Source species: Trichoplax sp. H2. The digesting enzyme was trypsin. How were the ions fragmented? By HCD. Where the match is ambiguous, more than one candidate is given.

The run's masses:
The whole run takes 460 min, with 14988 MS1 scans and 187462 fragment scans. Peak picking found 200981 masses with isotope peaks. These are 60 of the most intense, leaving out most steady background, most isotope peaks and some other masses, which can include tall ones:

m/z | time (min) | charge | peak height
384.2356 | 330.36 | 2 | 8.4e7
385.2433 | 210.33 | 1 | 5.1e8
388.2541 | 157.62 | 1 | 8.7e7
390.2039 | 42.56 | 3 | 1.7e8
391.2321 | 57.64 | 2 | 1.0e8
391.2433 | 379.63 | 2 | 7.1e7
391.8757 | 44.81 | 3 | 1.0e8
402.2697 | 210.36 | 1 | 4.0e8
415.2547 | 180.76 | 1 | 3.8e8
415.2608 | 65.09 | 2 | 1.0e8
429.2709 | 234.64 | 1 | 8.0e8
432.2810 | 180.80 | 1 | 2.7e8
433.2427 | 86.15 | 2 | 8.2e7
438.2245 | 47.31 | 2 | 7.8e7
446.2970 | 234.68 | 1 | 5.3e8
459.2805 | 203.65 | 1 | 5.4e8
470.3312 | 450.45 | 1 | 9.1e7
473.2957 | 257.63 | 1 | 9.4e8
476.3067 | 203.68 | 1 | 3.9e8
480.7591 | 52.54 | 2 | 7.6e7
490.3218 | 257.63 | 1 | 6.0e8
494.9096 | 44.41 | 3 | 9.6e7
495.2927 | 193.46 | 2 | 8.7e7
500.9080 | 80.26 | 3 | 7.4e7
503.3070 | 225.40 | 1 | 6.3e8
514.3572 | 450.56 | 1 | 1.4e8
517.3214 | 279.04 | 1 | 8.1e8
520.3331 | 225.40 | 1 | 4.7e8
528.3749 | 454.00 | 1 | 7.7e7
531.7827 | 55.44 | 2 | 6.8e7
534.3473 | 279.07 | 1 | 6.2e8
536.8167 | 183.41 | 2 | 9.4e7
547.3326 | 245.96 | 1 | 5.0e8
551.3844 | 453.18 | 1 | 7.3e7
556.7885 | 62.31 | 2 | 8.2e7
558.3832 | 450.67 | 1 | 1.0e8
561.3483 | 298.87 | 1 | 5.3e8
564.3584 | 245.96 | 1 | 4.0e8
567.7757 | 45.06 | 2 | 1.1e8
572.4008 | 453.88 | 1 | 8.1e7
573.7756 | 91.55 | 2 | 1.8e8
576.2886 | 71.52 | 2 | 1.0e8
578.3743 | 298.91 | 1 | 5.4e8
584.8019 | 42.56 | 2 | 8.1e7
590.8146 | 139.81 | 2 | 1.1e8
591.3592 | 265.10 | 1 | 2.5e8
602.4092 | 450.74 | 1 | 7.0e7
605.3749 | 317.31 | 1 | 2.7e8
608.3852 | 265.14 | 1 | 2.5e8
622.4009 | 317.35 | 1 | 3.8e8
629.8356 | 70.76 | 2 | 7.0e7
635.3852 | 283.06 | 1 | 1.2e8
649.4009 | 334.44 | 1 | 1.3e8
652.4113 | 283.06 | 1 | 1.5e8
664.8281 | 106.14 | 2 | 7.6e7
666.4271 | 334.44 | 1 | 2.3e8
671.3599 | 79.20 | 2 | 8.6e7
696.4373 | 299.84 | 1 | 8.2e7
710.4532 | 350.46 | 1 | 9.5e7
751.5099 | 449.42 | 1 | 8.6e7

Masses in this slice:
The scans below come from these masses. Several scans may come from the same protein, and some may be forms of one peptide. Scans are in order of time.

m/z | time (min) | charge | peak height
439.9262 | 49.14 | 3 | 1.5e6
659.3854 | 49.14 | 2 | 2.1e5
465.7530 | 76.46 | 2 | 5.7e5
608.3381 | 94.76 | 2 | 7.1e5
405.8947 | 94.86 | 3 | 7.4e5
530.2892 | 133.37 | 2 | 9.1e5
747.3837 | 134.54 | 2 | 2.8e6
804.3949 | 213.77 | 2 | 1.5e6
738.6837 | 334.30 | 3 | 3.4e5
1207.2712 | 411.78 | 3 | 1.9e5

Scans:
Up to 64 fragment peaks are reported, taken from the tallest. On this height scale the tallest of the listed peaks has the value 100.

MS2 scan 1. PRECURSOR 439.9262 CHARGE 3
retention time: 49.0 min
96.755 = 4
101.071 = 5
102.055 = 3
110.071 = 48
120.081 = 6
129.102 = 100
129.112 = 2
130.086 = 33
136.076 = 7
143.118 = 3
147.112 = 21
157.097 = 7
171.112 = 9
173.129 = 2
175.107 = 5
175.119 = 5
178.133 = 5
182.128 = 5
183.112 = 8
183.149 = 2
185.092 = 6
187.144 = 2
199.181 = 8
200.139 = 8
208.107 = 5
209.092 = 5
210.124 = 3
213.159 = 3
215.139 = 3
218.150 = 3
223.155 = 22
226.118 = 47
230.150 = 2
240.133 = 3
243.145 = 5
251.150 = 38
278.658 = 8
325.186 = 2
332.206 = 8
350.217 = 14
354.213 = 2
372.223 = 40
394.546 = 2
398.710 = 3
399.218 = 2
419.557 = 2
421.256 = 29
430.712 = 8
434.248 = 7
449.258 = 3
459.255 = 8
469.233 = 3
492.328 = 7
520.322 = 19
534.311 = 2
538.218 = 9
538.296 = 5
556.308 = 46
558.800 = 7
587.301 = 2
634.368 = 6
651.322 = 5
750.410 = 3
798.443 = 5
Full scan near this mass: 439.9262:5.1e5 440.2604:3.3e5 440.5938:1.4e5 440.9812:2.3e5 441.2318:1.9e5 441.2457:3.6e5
Candidate peptides: {"HLVAVNKPSPGAK": 0.99}
Protein: Methionine adenosyltransferase 2 subunit beta (TRIADDRAFT_25402, B3RYK5, Trichoplax adhaerens)
Fragment annotation: 129.102 [y1-H2O] | 110.071 [H immonium] | 226.118 [internal PGA] | 556.308 [y6] | 372.223 [y4] | 251.150 [b2] | 130.086 [y1-NH3] | 421.256 [b4] | 223.155 [a2] | 147.112 [y1] | 520.322 [b5] | 350.217 [b3] | 171.112 [internal VA] | 459.255 [y5] | 278.658 [y6^2] | 332.206 [b3-H2O] | 200.139 [y2-H2O] | 434.248 [p-NH3^3] | 492.328 [a5] | 157.097 [internal PS-CO] | 185.092 [internal PS] | 634.368 [b6] | 538.296 [y6-H2O] | 243.145 [internal NK] | 798.443 [y8] | 213.159 [internal LV] | 143.118 [internal VA-CO] | 218.150 [y2] | 449.258 [y9^2] | 534.311 [y11^2] | 354.213 [y4-H2O]

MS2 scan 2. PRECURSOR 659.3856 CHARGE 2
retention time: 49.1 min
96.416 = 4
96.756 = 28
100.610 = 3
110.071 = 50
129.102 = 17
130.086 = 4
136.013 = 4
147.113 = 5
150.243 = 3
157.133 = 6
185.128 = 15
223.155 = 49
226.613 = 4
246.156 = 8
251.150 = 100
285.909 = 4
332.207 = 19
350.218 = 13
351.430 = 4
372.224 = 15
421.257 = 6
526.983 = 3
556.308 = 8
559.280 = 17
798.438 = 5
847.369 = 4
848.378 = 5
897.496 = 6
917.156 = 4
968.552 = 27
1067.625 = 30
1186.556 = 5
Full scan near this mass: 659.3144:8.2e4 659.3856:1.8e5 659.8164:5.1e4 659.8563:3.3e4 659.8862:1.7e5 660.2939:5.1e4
Same neutral mass as scan 1, at another charge and at about the same time. Shared peaks include scan 1's b2, b3, b4, y1, y4, y6 and y8.
Candidate peptides: {"HLVAVNKPSPGAK": 0.99}
Protein: Methionine adenosyltransferase 2 subunit beta (TRIADDRAFT_25402, B3RYK5, Trichoplax adhaerens)
Fragment annotation: 251.150 [b2] | 110.071 [H immonium] | 223.155 [a2] | 1067.625 [y11] | 968.552 [y10] | 332.207 [b3-H2O] | 129.102 [y1-H2O] | 372.224 [y4] | 350.218 [b3] | 556.308 [y6] | 421.257 [b4] | 147.113 [y1] | 798.438 [y8] | 130.086 [y1-NH3]

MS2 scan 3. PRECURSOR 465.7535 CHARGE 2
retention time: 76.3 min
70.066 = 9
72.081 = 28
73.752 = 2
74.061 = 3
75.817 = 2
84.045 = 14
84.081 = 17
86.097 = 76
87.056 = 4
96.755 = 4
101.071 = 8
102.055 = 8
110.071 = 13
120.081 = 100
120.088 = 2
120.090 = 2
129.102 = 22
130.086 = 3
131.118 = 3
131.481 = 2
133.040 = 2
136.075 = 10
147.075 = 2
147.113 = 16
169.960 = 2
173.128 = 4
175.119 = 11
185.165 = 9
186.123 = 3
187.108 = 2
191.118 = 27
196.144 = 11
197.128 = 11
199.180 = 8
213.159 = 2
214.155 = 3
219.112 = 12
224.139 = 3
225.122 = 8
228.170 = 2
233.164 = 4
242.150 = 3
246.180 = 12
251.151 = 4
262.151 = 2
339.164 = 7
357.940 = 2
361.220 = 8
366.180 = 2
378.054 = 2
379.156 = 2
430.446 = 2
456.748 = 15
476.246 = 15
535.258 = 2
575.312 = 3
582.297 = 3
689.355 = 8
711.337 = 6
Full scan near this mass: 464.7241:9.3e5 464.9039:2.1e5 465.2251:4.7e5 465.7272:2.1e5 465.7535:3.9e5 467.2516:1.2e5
Candidate peptides: {"QLNVDVSR": 0.99}
Protein: Methionine adenosyltransferase 2 subunit beta (TRIADDRAFT_25402, B3RYK5, Trichoplax adhaerens)
Fragment annotation: 86.097 [L/I immonium] | 72.081 [V immonium] | 476.246 [y4] | 456.748 [p-H2O^2] | 84.045 [Q-NH3 immonium] | 175.119 [y1] | 361.220 [y3] | 689.355 [y6] | 225.122 [b2-NH3] | 101.071 [a1] | 339.164 [b3-NH3] | 87.056 [N immonium] | 214.155 [a2] | 242.150 [b2] | 224.139 [b2-H2O] | 575.312 [y5] | 262.151 [y2]

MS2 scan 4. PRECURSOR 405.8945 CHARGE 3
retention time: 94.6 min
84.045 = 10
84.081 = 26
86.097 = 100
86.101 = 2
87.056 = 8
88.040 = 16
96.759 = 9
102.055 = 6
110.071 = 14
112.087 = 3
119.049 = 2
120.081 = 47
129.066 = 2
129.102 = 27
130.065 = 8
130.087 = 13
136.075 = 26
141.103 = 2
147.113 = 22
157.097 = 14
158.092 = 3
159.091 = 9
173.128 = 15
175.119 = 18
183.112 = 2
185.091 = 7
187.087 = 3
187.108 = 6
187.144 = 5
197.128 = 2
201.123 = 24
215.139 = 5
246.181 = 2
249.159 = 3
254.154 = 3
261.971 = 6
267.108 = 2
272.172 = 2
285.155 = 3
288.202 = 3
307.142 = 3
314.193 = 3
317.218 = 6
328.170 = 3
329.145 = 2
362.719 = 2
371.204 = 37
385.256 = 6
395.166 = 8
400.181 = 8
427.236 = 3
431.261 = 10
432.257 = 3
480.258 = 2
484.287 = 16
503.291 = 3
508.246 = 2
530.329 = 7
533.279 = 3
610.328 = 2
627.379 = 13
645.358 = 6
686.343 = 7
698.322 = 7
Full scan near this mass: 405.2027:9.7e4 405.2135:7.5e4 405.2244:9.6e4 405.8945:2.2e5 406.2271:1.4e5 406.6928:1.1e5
Candidate peptides: {"RVDLSDVNAVK": 0.99}
Protein: Methionine adenosyltransferase 2 subunit beta (TRIADDRAFT_25402, B3RYK5, Trichoplax adhaerens)
Fragment annotation: 86.097 [L/I immonium] | 120.081 [b2-NH3^2] | 371.204 [b3] | 129.102 [y1-H2O] | 84.081 [K-NH3 immonium] | 201.123 [internal LS] | 147.113 [y1] | 484.287 [b4] | 88.040 [D immonium] | 173.128 [internal LS-CO] | 130.087 [y1-NH3] | 431.261 [y4] | 87.056 [N immonium] | 400.181 [internal DVNA] | 686.343 [b6] | 530.329 [y5] | 645.358 [y6] | 317.218 [y3] | 112.087 [R-NH3 immonium] | 285.155 [internal VNA] | 183.112 [internal LS-H2O] | 246.181 [y2] | 329.145 [internal DVN]

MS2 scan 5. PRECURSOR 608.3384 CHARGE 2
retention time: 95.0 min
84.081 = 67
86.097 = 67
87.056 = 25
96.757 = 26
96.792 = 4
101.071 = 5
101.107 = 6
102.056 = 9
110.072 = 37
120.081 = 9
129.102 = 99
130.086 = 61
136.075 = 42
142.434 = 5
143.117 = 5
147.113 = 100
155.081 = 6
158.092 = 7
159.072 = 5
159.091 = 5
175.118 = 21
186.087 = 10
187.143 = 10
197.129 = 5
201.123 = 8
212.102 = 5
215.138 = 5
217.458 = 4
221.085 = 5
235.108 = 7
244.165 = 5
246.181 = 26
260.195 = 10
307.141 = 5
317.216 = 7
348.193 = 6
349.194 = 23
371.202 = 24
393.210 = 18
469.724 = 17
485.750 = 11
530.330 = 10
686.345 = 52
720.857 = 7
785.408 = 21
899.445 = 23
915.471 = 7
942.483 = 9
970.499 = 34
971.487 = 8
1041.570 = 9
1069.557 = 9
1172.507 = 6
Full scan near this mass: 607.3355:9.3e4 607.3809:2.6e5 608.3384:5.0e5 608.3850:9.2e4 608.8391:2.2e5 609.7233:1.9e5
Same neutral mass as scan 4, in a different charge state and at about the same time. Recurring here: that scan's b3, b6, y1, y2, y3 and y5.
Candidate peptides: {"RVDLSDVNAVK": 0.99}
Protein: Methionine adenosyltransferase 2 subunit beta (TRIADDRAFT_25402, B3RYK5, Trichoplax adhaerens)
Fragment annotation: 147.113 [y1] | 129.102 [y1-H2O] | 84.081 [K-NH3 immonium] | 86.097 [L/I immonium] | 130.086 [y1-NH3] | 686.345 [b6] | 970.499 [b9] | 246.181 [y2] | 87.056 [N immonium] | 371.202 [b3] | 899.445 [b8] | 785.408 [b7] | 393.210 [b7^2] | 485.750 [b9^2] | 530.330 [y5] | 186.087 [internal NA] | 1041.570 [y10-H2O] | 1069.557 [b10] | 942.483 [y9-H2O] | 201.123 [internal LS] | 317.216 [y3] | 158.092 [internal NA-CO] | 101.107 [K immonium]

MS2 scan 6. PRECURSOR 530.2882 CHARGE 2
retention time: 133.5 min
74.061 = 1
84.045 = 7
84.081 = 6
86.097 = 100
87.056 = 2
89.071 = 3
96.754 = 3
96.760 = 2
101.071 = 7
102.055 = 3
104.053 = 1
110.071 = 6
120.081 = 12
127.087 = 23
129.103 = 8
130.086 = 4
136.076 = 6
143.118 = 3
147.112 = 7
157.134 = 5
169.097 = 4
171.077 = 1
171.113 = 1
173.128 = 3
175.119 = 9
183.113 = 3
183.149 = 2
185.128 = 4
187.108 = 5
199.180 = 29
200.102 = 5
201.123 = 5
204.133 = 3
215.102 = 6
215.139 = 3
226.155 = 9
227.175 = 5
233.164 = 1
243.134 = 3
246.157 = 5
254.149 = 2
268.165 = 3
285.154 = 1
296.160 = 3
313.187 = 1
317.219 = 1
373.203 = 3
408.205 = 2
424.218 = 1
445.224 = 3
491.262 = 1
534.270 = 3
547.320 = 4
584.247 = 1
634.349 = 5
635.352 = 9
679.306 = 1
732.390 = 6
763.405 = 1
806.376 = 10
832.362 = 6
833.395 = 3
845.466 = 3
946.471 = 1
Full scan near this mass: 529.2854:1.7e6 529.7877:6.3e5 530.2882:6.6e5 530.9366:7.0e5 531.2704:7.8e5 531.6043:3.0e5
Relative to scan 4, this peptide measures about 156.10 Da lighter. Shared peaks include that scan's y1 and y3. Moved by the same mass: that scan's b3 to 215.102 (b2 here).
Candidate peptides: {"VDLSDVNAVK": 0.90}
Protein: Methionine adenosyltransferase 2 subunit beta (TRIADDRAFT_25402, B3RYK5, Trichoplax adhaerens)
Fragment annotation: 86.097 [L/I immonium] | 129.103 [y1-H2O] | 147.112 [y1] | 215.102 [b2] | 732.390 [y7] | 84.081 [K-NH3 immonium] | 187.108 [a2] | 130.086 [y1-NH3] | 845.466 [y8] | 87.056 [N immonium] | 285.154 [internal VNA] | 317.219 [y3]

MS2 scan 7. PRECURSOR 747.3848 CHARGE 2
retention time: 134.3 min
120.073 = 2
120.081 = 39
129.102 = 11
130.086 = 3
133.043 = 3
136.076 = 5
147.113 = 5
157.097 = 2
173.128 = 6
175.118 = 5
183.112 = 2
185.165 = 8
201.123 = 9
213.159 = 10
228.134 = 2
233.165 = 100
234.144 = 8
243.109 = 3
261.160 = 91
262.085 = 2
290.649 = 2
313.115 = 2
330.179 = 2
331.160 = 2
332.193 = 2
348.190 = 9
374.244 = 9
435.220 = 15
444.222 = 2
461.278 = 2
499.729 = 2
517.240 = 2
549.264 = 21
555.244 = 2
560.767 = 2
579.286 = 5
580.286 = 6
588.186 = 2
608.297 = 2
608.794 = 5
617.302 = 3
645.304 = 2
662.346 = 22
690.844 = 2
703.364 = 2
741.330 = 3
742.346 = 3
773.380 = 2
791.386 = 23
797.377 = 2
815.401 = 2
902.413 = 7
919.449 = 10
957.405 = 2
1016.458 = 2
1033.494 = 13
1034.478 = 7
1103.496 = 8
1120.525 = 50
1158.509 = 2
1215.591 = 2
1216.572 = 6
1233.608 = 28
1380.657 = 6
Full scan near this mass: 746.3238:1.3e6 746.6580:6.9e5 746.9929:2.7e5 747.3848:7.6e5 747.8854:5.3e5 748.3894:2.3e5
Candidate peptides: {"IFLSNQELNSNSK": 0.99}
Protein: Eukaryotic translation initiation factor 3 subunit K (TRIADDRAFT_61914, B3SCB7, Trichoplax adhaerens)
Fragment annotation: 233.165 [a2] | 261.160 [b2] | 1120.525 [y10] | 120.081 [F immonium] | 1233.608 [y11] | 791.386 [y7] | 662.346 [y6] | 549.264 [y5] | 435.220 [y4] | 1033.494 [y9] | 129.102 [y1-H2O] | 919.449 [y8] | 348.190 [y3] | 374.244 [b3] | 201.123 [internal LS] | 234.144 [y2] | 1103.496 [y10-NH3] | 902.413 [y8-NH3] | 1216.572 [y11-NH3] | 1380.657 [y12] | 173.128 [internal LS-CO] | 608.794 [y11-NH3^2] | 147.113 [y1] | 243.109 [internal NQ] | 130.086 [y1-NH3] | 617.302 [y11^2] | 517.240 [y9^2] | 560.767 [y10^2] | 608.297 [y11-H2O^2] | 331.160 [y3-NH3] | 330.179 [y3-H2O] | 815.401 [b7-NH3] | 1016.458 [y9-NH3] | 773.380 [y7-H2O] | 183.112 [internal LS-H2O] | 1215.591 [y11-H2O] | 703.364 [b6] | 690.844 [y12^2] | 461.278 [b4] | 228.134 [internal LN]

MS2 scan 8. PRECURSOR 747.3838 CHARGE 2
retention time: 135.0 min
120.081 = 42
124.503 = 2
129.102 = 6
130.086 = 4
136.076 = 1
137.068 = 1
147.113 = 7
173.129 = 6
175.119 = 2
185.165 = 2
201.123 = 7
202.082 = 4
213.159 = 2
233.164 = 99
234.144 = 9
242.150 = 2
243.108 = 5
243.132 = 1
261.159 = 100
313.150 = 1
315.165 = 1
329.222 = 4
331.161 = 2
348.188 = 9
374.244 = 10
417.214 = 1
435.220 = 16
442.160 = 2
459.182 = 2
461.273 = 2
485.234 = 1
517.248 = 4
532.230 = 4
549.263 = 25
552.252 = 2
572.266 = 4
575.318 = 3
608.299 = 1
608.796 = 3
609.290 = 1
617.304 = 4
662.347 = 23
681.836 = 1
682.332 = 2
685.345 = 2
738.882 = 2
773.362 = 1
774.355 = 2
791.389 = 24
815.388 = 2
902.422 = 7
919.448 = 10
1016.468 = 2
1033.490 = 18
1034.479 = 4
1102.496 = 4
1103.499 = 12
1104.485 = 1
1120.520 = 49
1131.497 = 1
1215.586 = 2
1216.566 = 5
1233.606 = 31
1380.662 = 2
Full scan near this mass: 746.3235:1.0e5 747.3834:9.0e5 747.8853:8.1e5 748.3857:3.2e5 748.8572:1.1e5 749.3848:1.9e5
The same precursor as scan 7. The peaks in common include that scan's y7, y8, y9, y9^2, y10, y11, y11^2 and y12.
Candidate peptides: {"IFLSNQELNSNSK": 0.99}
Protein: Eukaryotic translation initiation factor 3 subunit K (TRIADDRAFT_61914, B3SCB7, Trichoplax adhaerens)
Fragment annotation: 261.159 [b2] | 233.164 [a2] | 1120.520 [y10] | 120.081 [F immonium] | 1233.606 [y11] | 549.263 [y5] | 791.389 [y7] | 662.347 [y6] | 1033.490 [y9] | 435.220 [y4] | 1103.499 [y10-NH3] | 374.244 [b3] | 919.448 [y8] | 234.144 [y2] | 348.188 [y3] | 147.113 [y1] | 902.422 [y8-NH3] | 201.123 [internal LS] | 129.102 [y1-H2O] | 173.129 [internal LS-CO] | 243.108 [internal NQ] | 517.248 [y9^2] | 130.086 [y1-NH3] | 617.304 [y11^2] | 202.082 [internal SN] | 575.318 [b5] | 608.796 [y11-NH3^2] | 1215.586 [y11-H2O] | 1016.468 [y9-NH3] | 774.355 [y7-NH3] | 1380.662 [y12] | 331.161 [y3-NH3] | 815.388 [b7-NH3] | 459.182 [internal SNQE] | 682.332 [y12-NH3^2] | 552.252 [y10-NH3^2] | 461.273 [b4] | 608.299 [y11-H2O^2] | 243.132 [internal EL] | 315.165 [internal LSN] | 485.234 [internal NQEL] | 681.836 [y12-H2O^2]

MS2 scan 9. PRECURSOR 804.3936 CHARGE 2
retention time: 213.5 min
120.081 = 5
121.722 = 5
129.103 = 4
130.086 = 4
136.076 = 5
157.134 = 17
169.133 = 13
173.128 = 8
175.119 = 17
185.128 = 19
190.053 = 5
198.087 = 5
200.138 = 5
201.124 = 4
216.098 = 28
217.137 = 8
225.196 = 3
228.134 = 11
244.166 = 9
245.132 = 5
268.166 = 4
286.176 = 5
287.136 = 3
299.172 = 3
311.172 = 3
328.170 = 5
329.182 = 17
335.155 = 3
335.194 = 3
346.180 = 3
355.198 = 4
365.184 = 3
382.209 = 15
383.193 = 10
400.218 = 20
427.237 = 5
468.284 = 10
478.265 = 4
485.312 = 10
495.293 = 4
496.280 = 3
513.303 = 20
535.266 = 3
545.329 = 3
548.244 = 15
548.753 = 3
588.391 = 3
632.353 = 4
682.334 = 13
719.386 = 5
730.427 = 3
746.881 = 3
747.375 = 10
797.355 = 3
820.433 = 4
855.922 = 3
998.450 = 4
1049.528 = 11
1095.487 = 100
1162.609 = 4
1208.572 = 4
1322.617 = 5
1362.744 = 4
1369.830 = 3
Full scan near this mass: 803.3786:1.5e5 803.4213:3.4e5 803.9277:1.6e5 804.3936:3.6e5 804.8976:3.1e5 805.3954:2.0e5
Candidate peptides: {"ALTNLPSNDFSLC[Carbamidomethyl]R": 0.99}
Protein: Eukaryotic translation initiation factor 3 subunit K (TRIADDRAFT_61914, B3SCB7, Trichoplax adhaerens)
Fragment annotation: 1095.487 [y9] | 216.098 [internal TN] | 400.218 [b4] | 513.303 [b5] | 185.128 [b2] | 157.134 [a2] | 329.182 [internal LTN] | 175.119 [y1] | 548.244 [y9^2] | 382.209 [b4-H2O] | 682.334 [y5] | 228.134 [internal NL] | 383.193 [b4-NH3] | 173.128 [internal SL-CO] | 198.087 [internal TN-H2O] | 286.176 [b3] | 200.138 [internal NL-CO] | 120.081 [F immonium] | 1322.617 [y11] | 201.124 [internal SL] | 1208.572 [y10] | 268.166 [b3-H2O] | 495.293 [b5-H2O] | 496.280 [b5-NH3] | 797.355 [y6] | 535.266 [y4] | 311.172 [internal LTN-H2O]

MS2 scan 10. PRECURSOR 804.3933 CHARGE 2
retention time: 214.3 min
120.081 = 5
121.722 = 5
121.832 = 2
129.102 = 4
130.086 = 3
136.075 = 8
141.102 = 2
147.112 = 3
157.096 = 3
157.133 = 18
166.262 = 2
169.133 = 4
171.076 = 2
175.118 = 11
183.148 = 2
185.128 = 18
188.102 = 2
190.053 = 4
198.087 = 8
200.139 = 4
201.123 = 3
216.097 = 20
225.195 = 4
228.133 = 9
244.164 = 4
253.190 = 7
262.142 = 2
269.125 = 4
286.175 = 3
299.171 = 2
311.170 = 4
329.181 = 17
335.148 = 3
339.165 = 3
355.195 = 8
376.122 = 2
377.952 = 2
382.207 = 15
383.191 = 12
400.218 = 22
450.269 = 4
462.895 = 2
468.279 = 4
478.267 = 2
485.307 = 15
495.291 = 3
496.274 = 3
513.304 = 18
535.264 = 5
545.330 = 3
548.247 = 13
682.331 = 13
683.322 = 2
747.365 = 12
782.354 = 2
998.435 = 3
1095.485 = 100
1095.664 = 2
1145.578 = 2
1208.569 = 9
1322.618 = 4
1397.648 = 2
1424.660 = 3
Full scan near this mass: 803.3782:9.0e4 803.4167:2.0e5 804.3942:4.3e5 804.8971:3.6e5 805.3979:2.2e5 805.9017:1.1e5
Same precursor as scan 9. Recurring here: that scan's b5, y1, y4, y5, y9, y9^2, y10 and y11.
Candidate peptides: {"ALTNLPSNDFSLC[Carbamidomethyl]R": 0.99}
Protein: Eukaryotic translation initiation factor 3 subunit K (TRIADDRAFT_61914, B3SCB7, Trichoplax adhaerens)
Fragment annotation: 1095.485 [y9] | 400.218 [b4] | 216.097 [internal TN] | 157.133 [a2] | 185.128 [b2] | 513.304 [b5] | 329.181 [internal LTN] | 382.207 [b4-H2O] | 485.307 [a5] | 548.247 [y9^2] | 682.331 [y5] | 383.191 [b4-NH3] | 175.118 [y1] | 228.133 [internal NL] | 1208.569 [y10] | 198.087 [internal TN-H2O] | 120.081 [F immonium] | 535.264 [y4] | 1322.618 [y11] | 311.170 [internal LTN-H2O] | 200.139 [internal NL-CO] | 335.148 [y2] | 286.175 [b3] | 496.274 [b5-NH3] | 998.435 [y8] | 495.291 [b5-H2O] | 201.123 [internal SL] | 188.102 [internal TN-CO]

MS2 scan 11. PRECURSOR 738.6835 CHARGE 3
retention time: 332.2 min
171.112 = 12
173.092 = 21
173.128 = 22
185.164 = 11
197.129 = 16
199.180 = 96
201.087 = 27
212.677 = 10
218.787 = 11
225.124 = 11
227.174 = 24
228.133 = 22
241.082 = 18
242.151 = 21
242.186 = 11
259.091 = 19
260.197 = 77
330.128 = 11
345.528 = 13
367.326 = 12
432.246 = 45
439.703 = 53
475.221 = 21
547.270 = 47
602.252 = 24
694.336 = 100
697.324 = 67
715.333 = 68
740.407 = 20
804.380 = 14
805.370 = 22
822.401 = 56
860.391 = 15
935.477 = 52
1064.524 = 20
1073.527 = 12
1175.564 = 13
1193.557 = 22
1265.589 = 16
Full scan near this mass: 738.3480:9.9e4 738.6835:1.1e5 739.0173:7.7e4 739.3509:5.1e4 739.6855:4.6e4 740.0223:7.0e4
Candidate peptides: no confident match

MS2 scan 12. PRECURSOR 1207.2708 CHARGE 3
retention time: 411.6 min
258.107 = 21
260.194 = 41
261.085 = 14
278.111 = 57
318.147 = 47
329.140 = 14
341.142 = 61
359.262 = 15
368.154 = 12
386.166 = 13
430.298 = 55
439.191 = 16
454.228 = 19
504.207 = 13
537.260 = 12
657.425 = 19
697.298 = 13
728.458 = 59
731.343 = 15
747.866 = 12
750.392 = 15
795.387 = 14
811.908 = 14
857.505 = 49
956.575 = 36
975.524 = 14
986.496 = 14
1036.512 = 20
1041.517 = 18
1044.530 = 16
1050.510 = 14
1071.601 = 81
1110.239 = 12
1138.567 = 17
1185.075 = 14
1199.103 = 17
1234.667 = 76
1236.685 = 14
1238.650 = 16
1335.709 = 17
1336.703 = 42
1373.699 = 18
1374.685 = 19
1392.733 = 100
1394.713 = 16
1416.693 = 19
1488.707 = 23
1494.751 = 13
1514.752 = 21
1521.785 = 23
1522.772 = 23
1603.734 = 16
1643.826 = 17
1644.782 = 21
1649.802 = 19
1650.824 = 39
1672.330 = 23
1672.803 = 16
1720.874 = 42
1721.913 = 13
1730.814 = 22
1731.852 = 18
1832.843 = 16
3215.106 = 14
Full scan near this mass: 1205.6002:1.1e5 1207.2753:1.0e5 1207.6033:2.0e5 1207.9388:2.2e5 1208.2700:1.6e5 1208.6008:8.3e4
Candidate peptides: {"YNPENLTVLHAYVEQQAQEGTYDVEANLAVLK": 0.99}
Protein: Eukaryotic translation initiation factor 3 subunit K (TRIADDRAFT_61914, B3SCB7, Trichoplax adhaerens)
Fragment annotation: 1392.733 [y13] | 1071.601 [y10] | 1234.667 [y11] | 341.142 [internal NPE] | 728.458 [y7] | 278.111 [b2] | 430.298 [y4] | 857.505 [y8] | 1720.874 [y16] | 260.194 [y2] | 956.575 [y9] | 1521.785 [y14] | 258.107 [internal EQ] | 1514.752 [b13] | 657.425 [y6] | 454.228 [internal PENL] | 1041.517 [b18-NH3^2] | 1643.826 [b14] | 1335.709 [y12] | 1394.713 [y25^2] | 1044.530 [b9] | 359.262 [y3] | 731.343 [b6] | 1185.075 [b21-NH3^2] | 261.085 [b2-NH3] | 386.166 [internal EQQ] | 504.207 [b4] | 368.154 [internal EQQ-H2O]

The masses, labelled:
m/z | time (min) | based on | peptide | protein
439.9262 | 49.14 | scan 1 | HLVAVNKPSPGAK | Methionine adenosyltransferase 2 subunit beta (B3RYK5)
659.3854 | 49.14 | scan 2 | HLVAVNKPSPGAK | Methionine adenosyltransferase 2 subunit beta (B3RYK5)
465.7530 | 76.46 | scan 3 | QLNVDVSR | Methionine adenosyltransferase 2 subunit beta (B3RYK5)
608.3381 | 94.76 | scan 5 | RVDLSDVNAVK | Methionine adenosyltransferase 2 subunit beta (B3RYK5)
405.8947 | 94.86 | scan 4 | RVDLSDVNAVK | Methionine adenosyltransferase 2 subunit beta (B3RYK5)
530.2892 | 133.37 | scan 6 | VDLSDVNAVK | Methionine adenosyltransferase 2 subunit beta (B3RYK5)
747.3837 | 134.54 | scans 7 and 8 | IFLSNQELNSNSK | Eukaryotic translation initiation factor 3 subunit K (B3SCB7)
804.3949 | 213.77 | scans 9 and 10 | ALTNLPSNDFSLC[Carbamidomethyl]R | Eukaryotic translation initiation factor 3 subunit K (B3SCB7)
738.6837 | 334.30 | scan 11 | unknown | -
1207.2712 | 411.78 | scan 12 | YNPENLTVLHAYVEQQAQEGTYDVEANLAVLK | Eukaryotic translation initiation factor 3 subunit K (B3SCB7)

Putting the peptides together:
- Scans 1, 2, 3, 4, 5 and 6: 4 peptides of Methionine adenosyltransferase 2 subunit beta (TRIADDRAFT_25402, B3RYK5, Trichoplax adhaerens). These scans cover residues 43-53, 85-92 and 250-262 of its 298 residues.
- Scans 7, 8, 9, 10 and 12: 3 peptides of Eukaryotic translation initiation factor 3 subunit K (TRIADDRAFT_61914, B3SCB7, Trichoplax adhaerens). These scans cover residues 6-37, 58-71 and 168-180 of its 204 residues.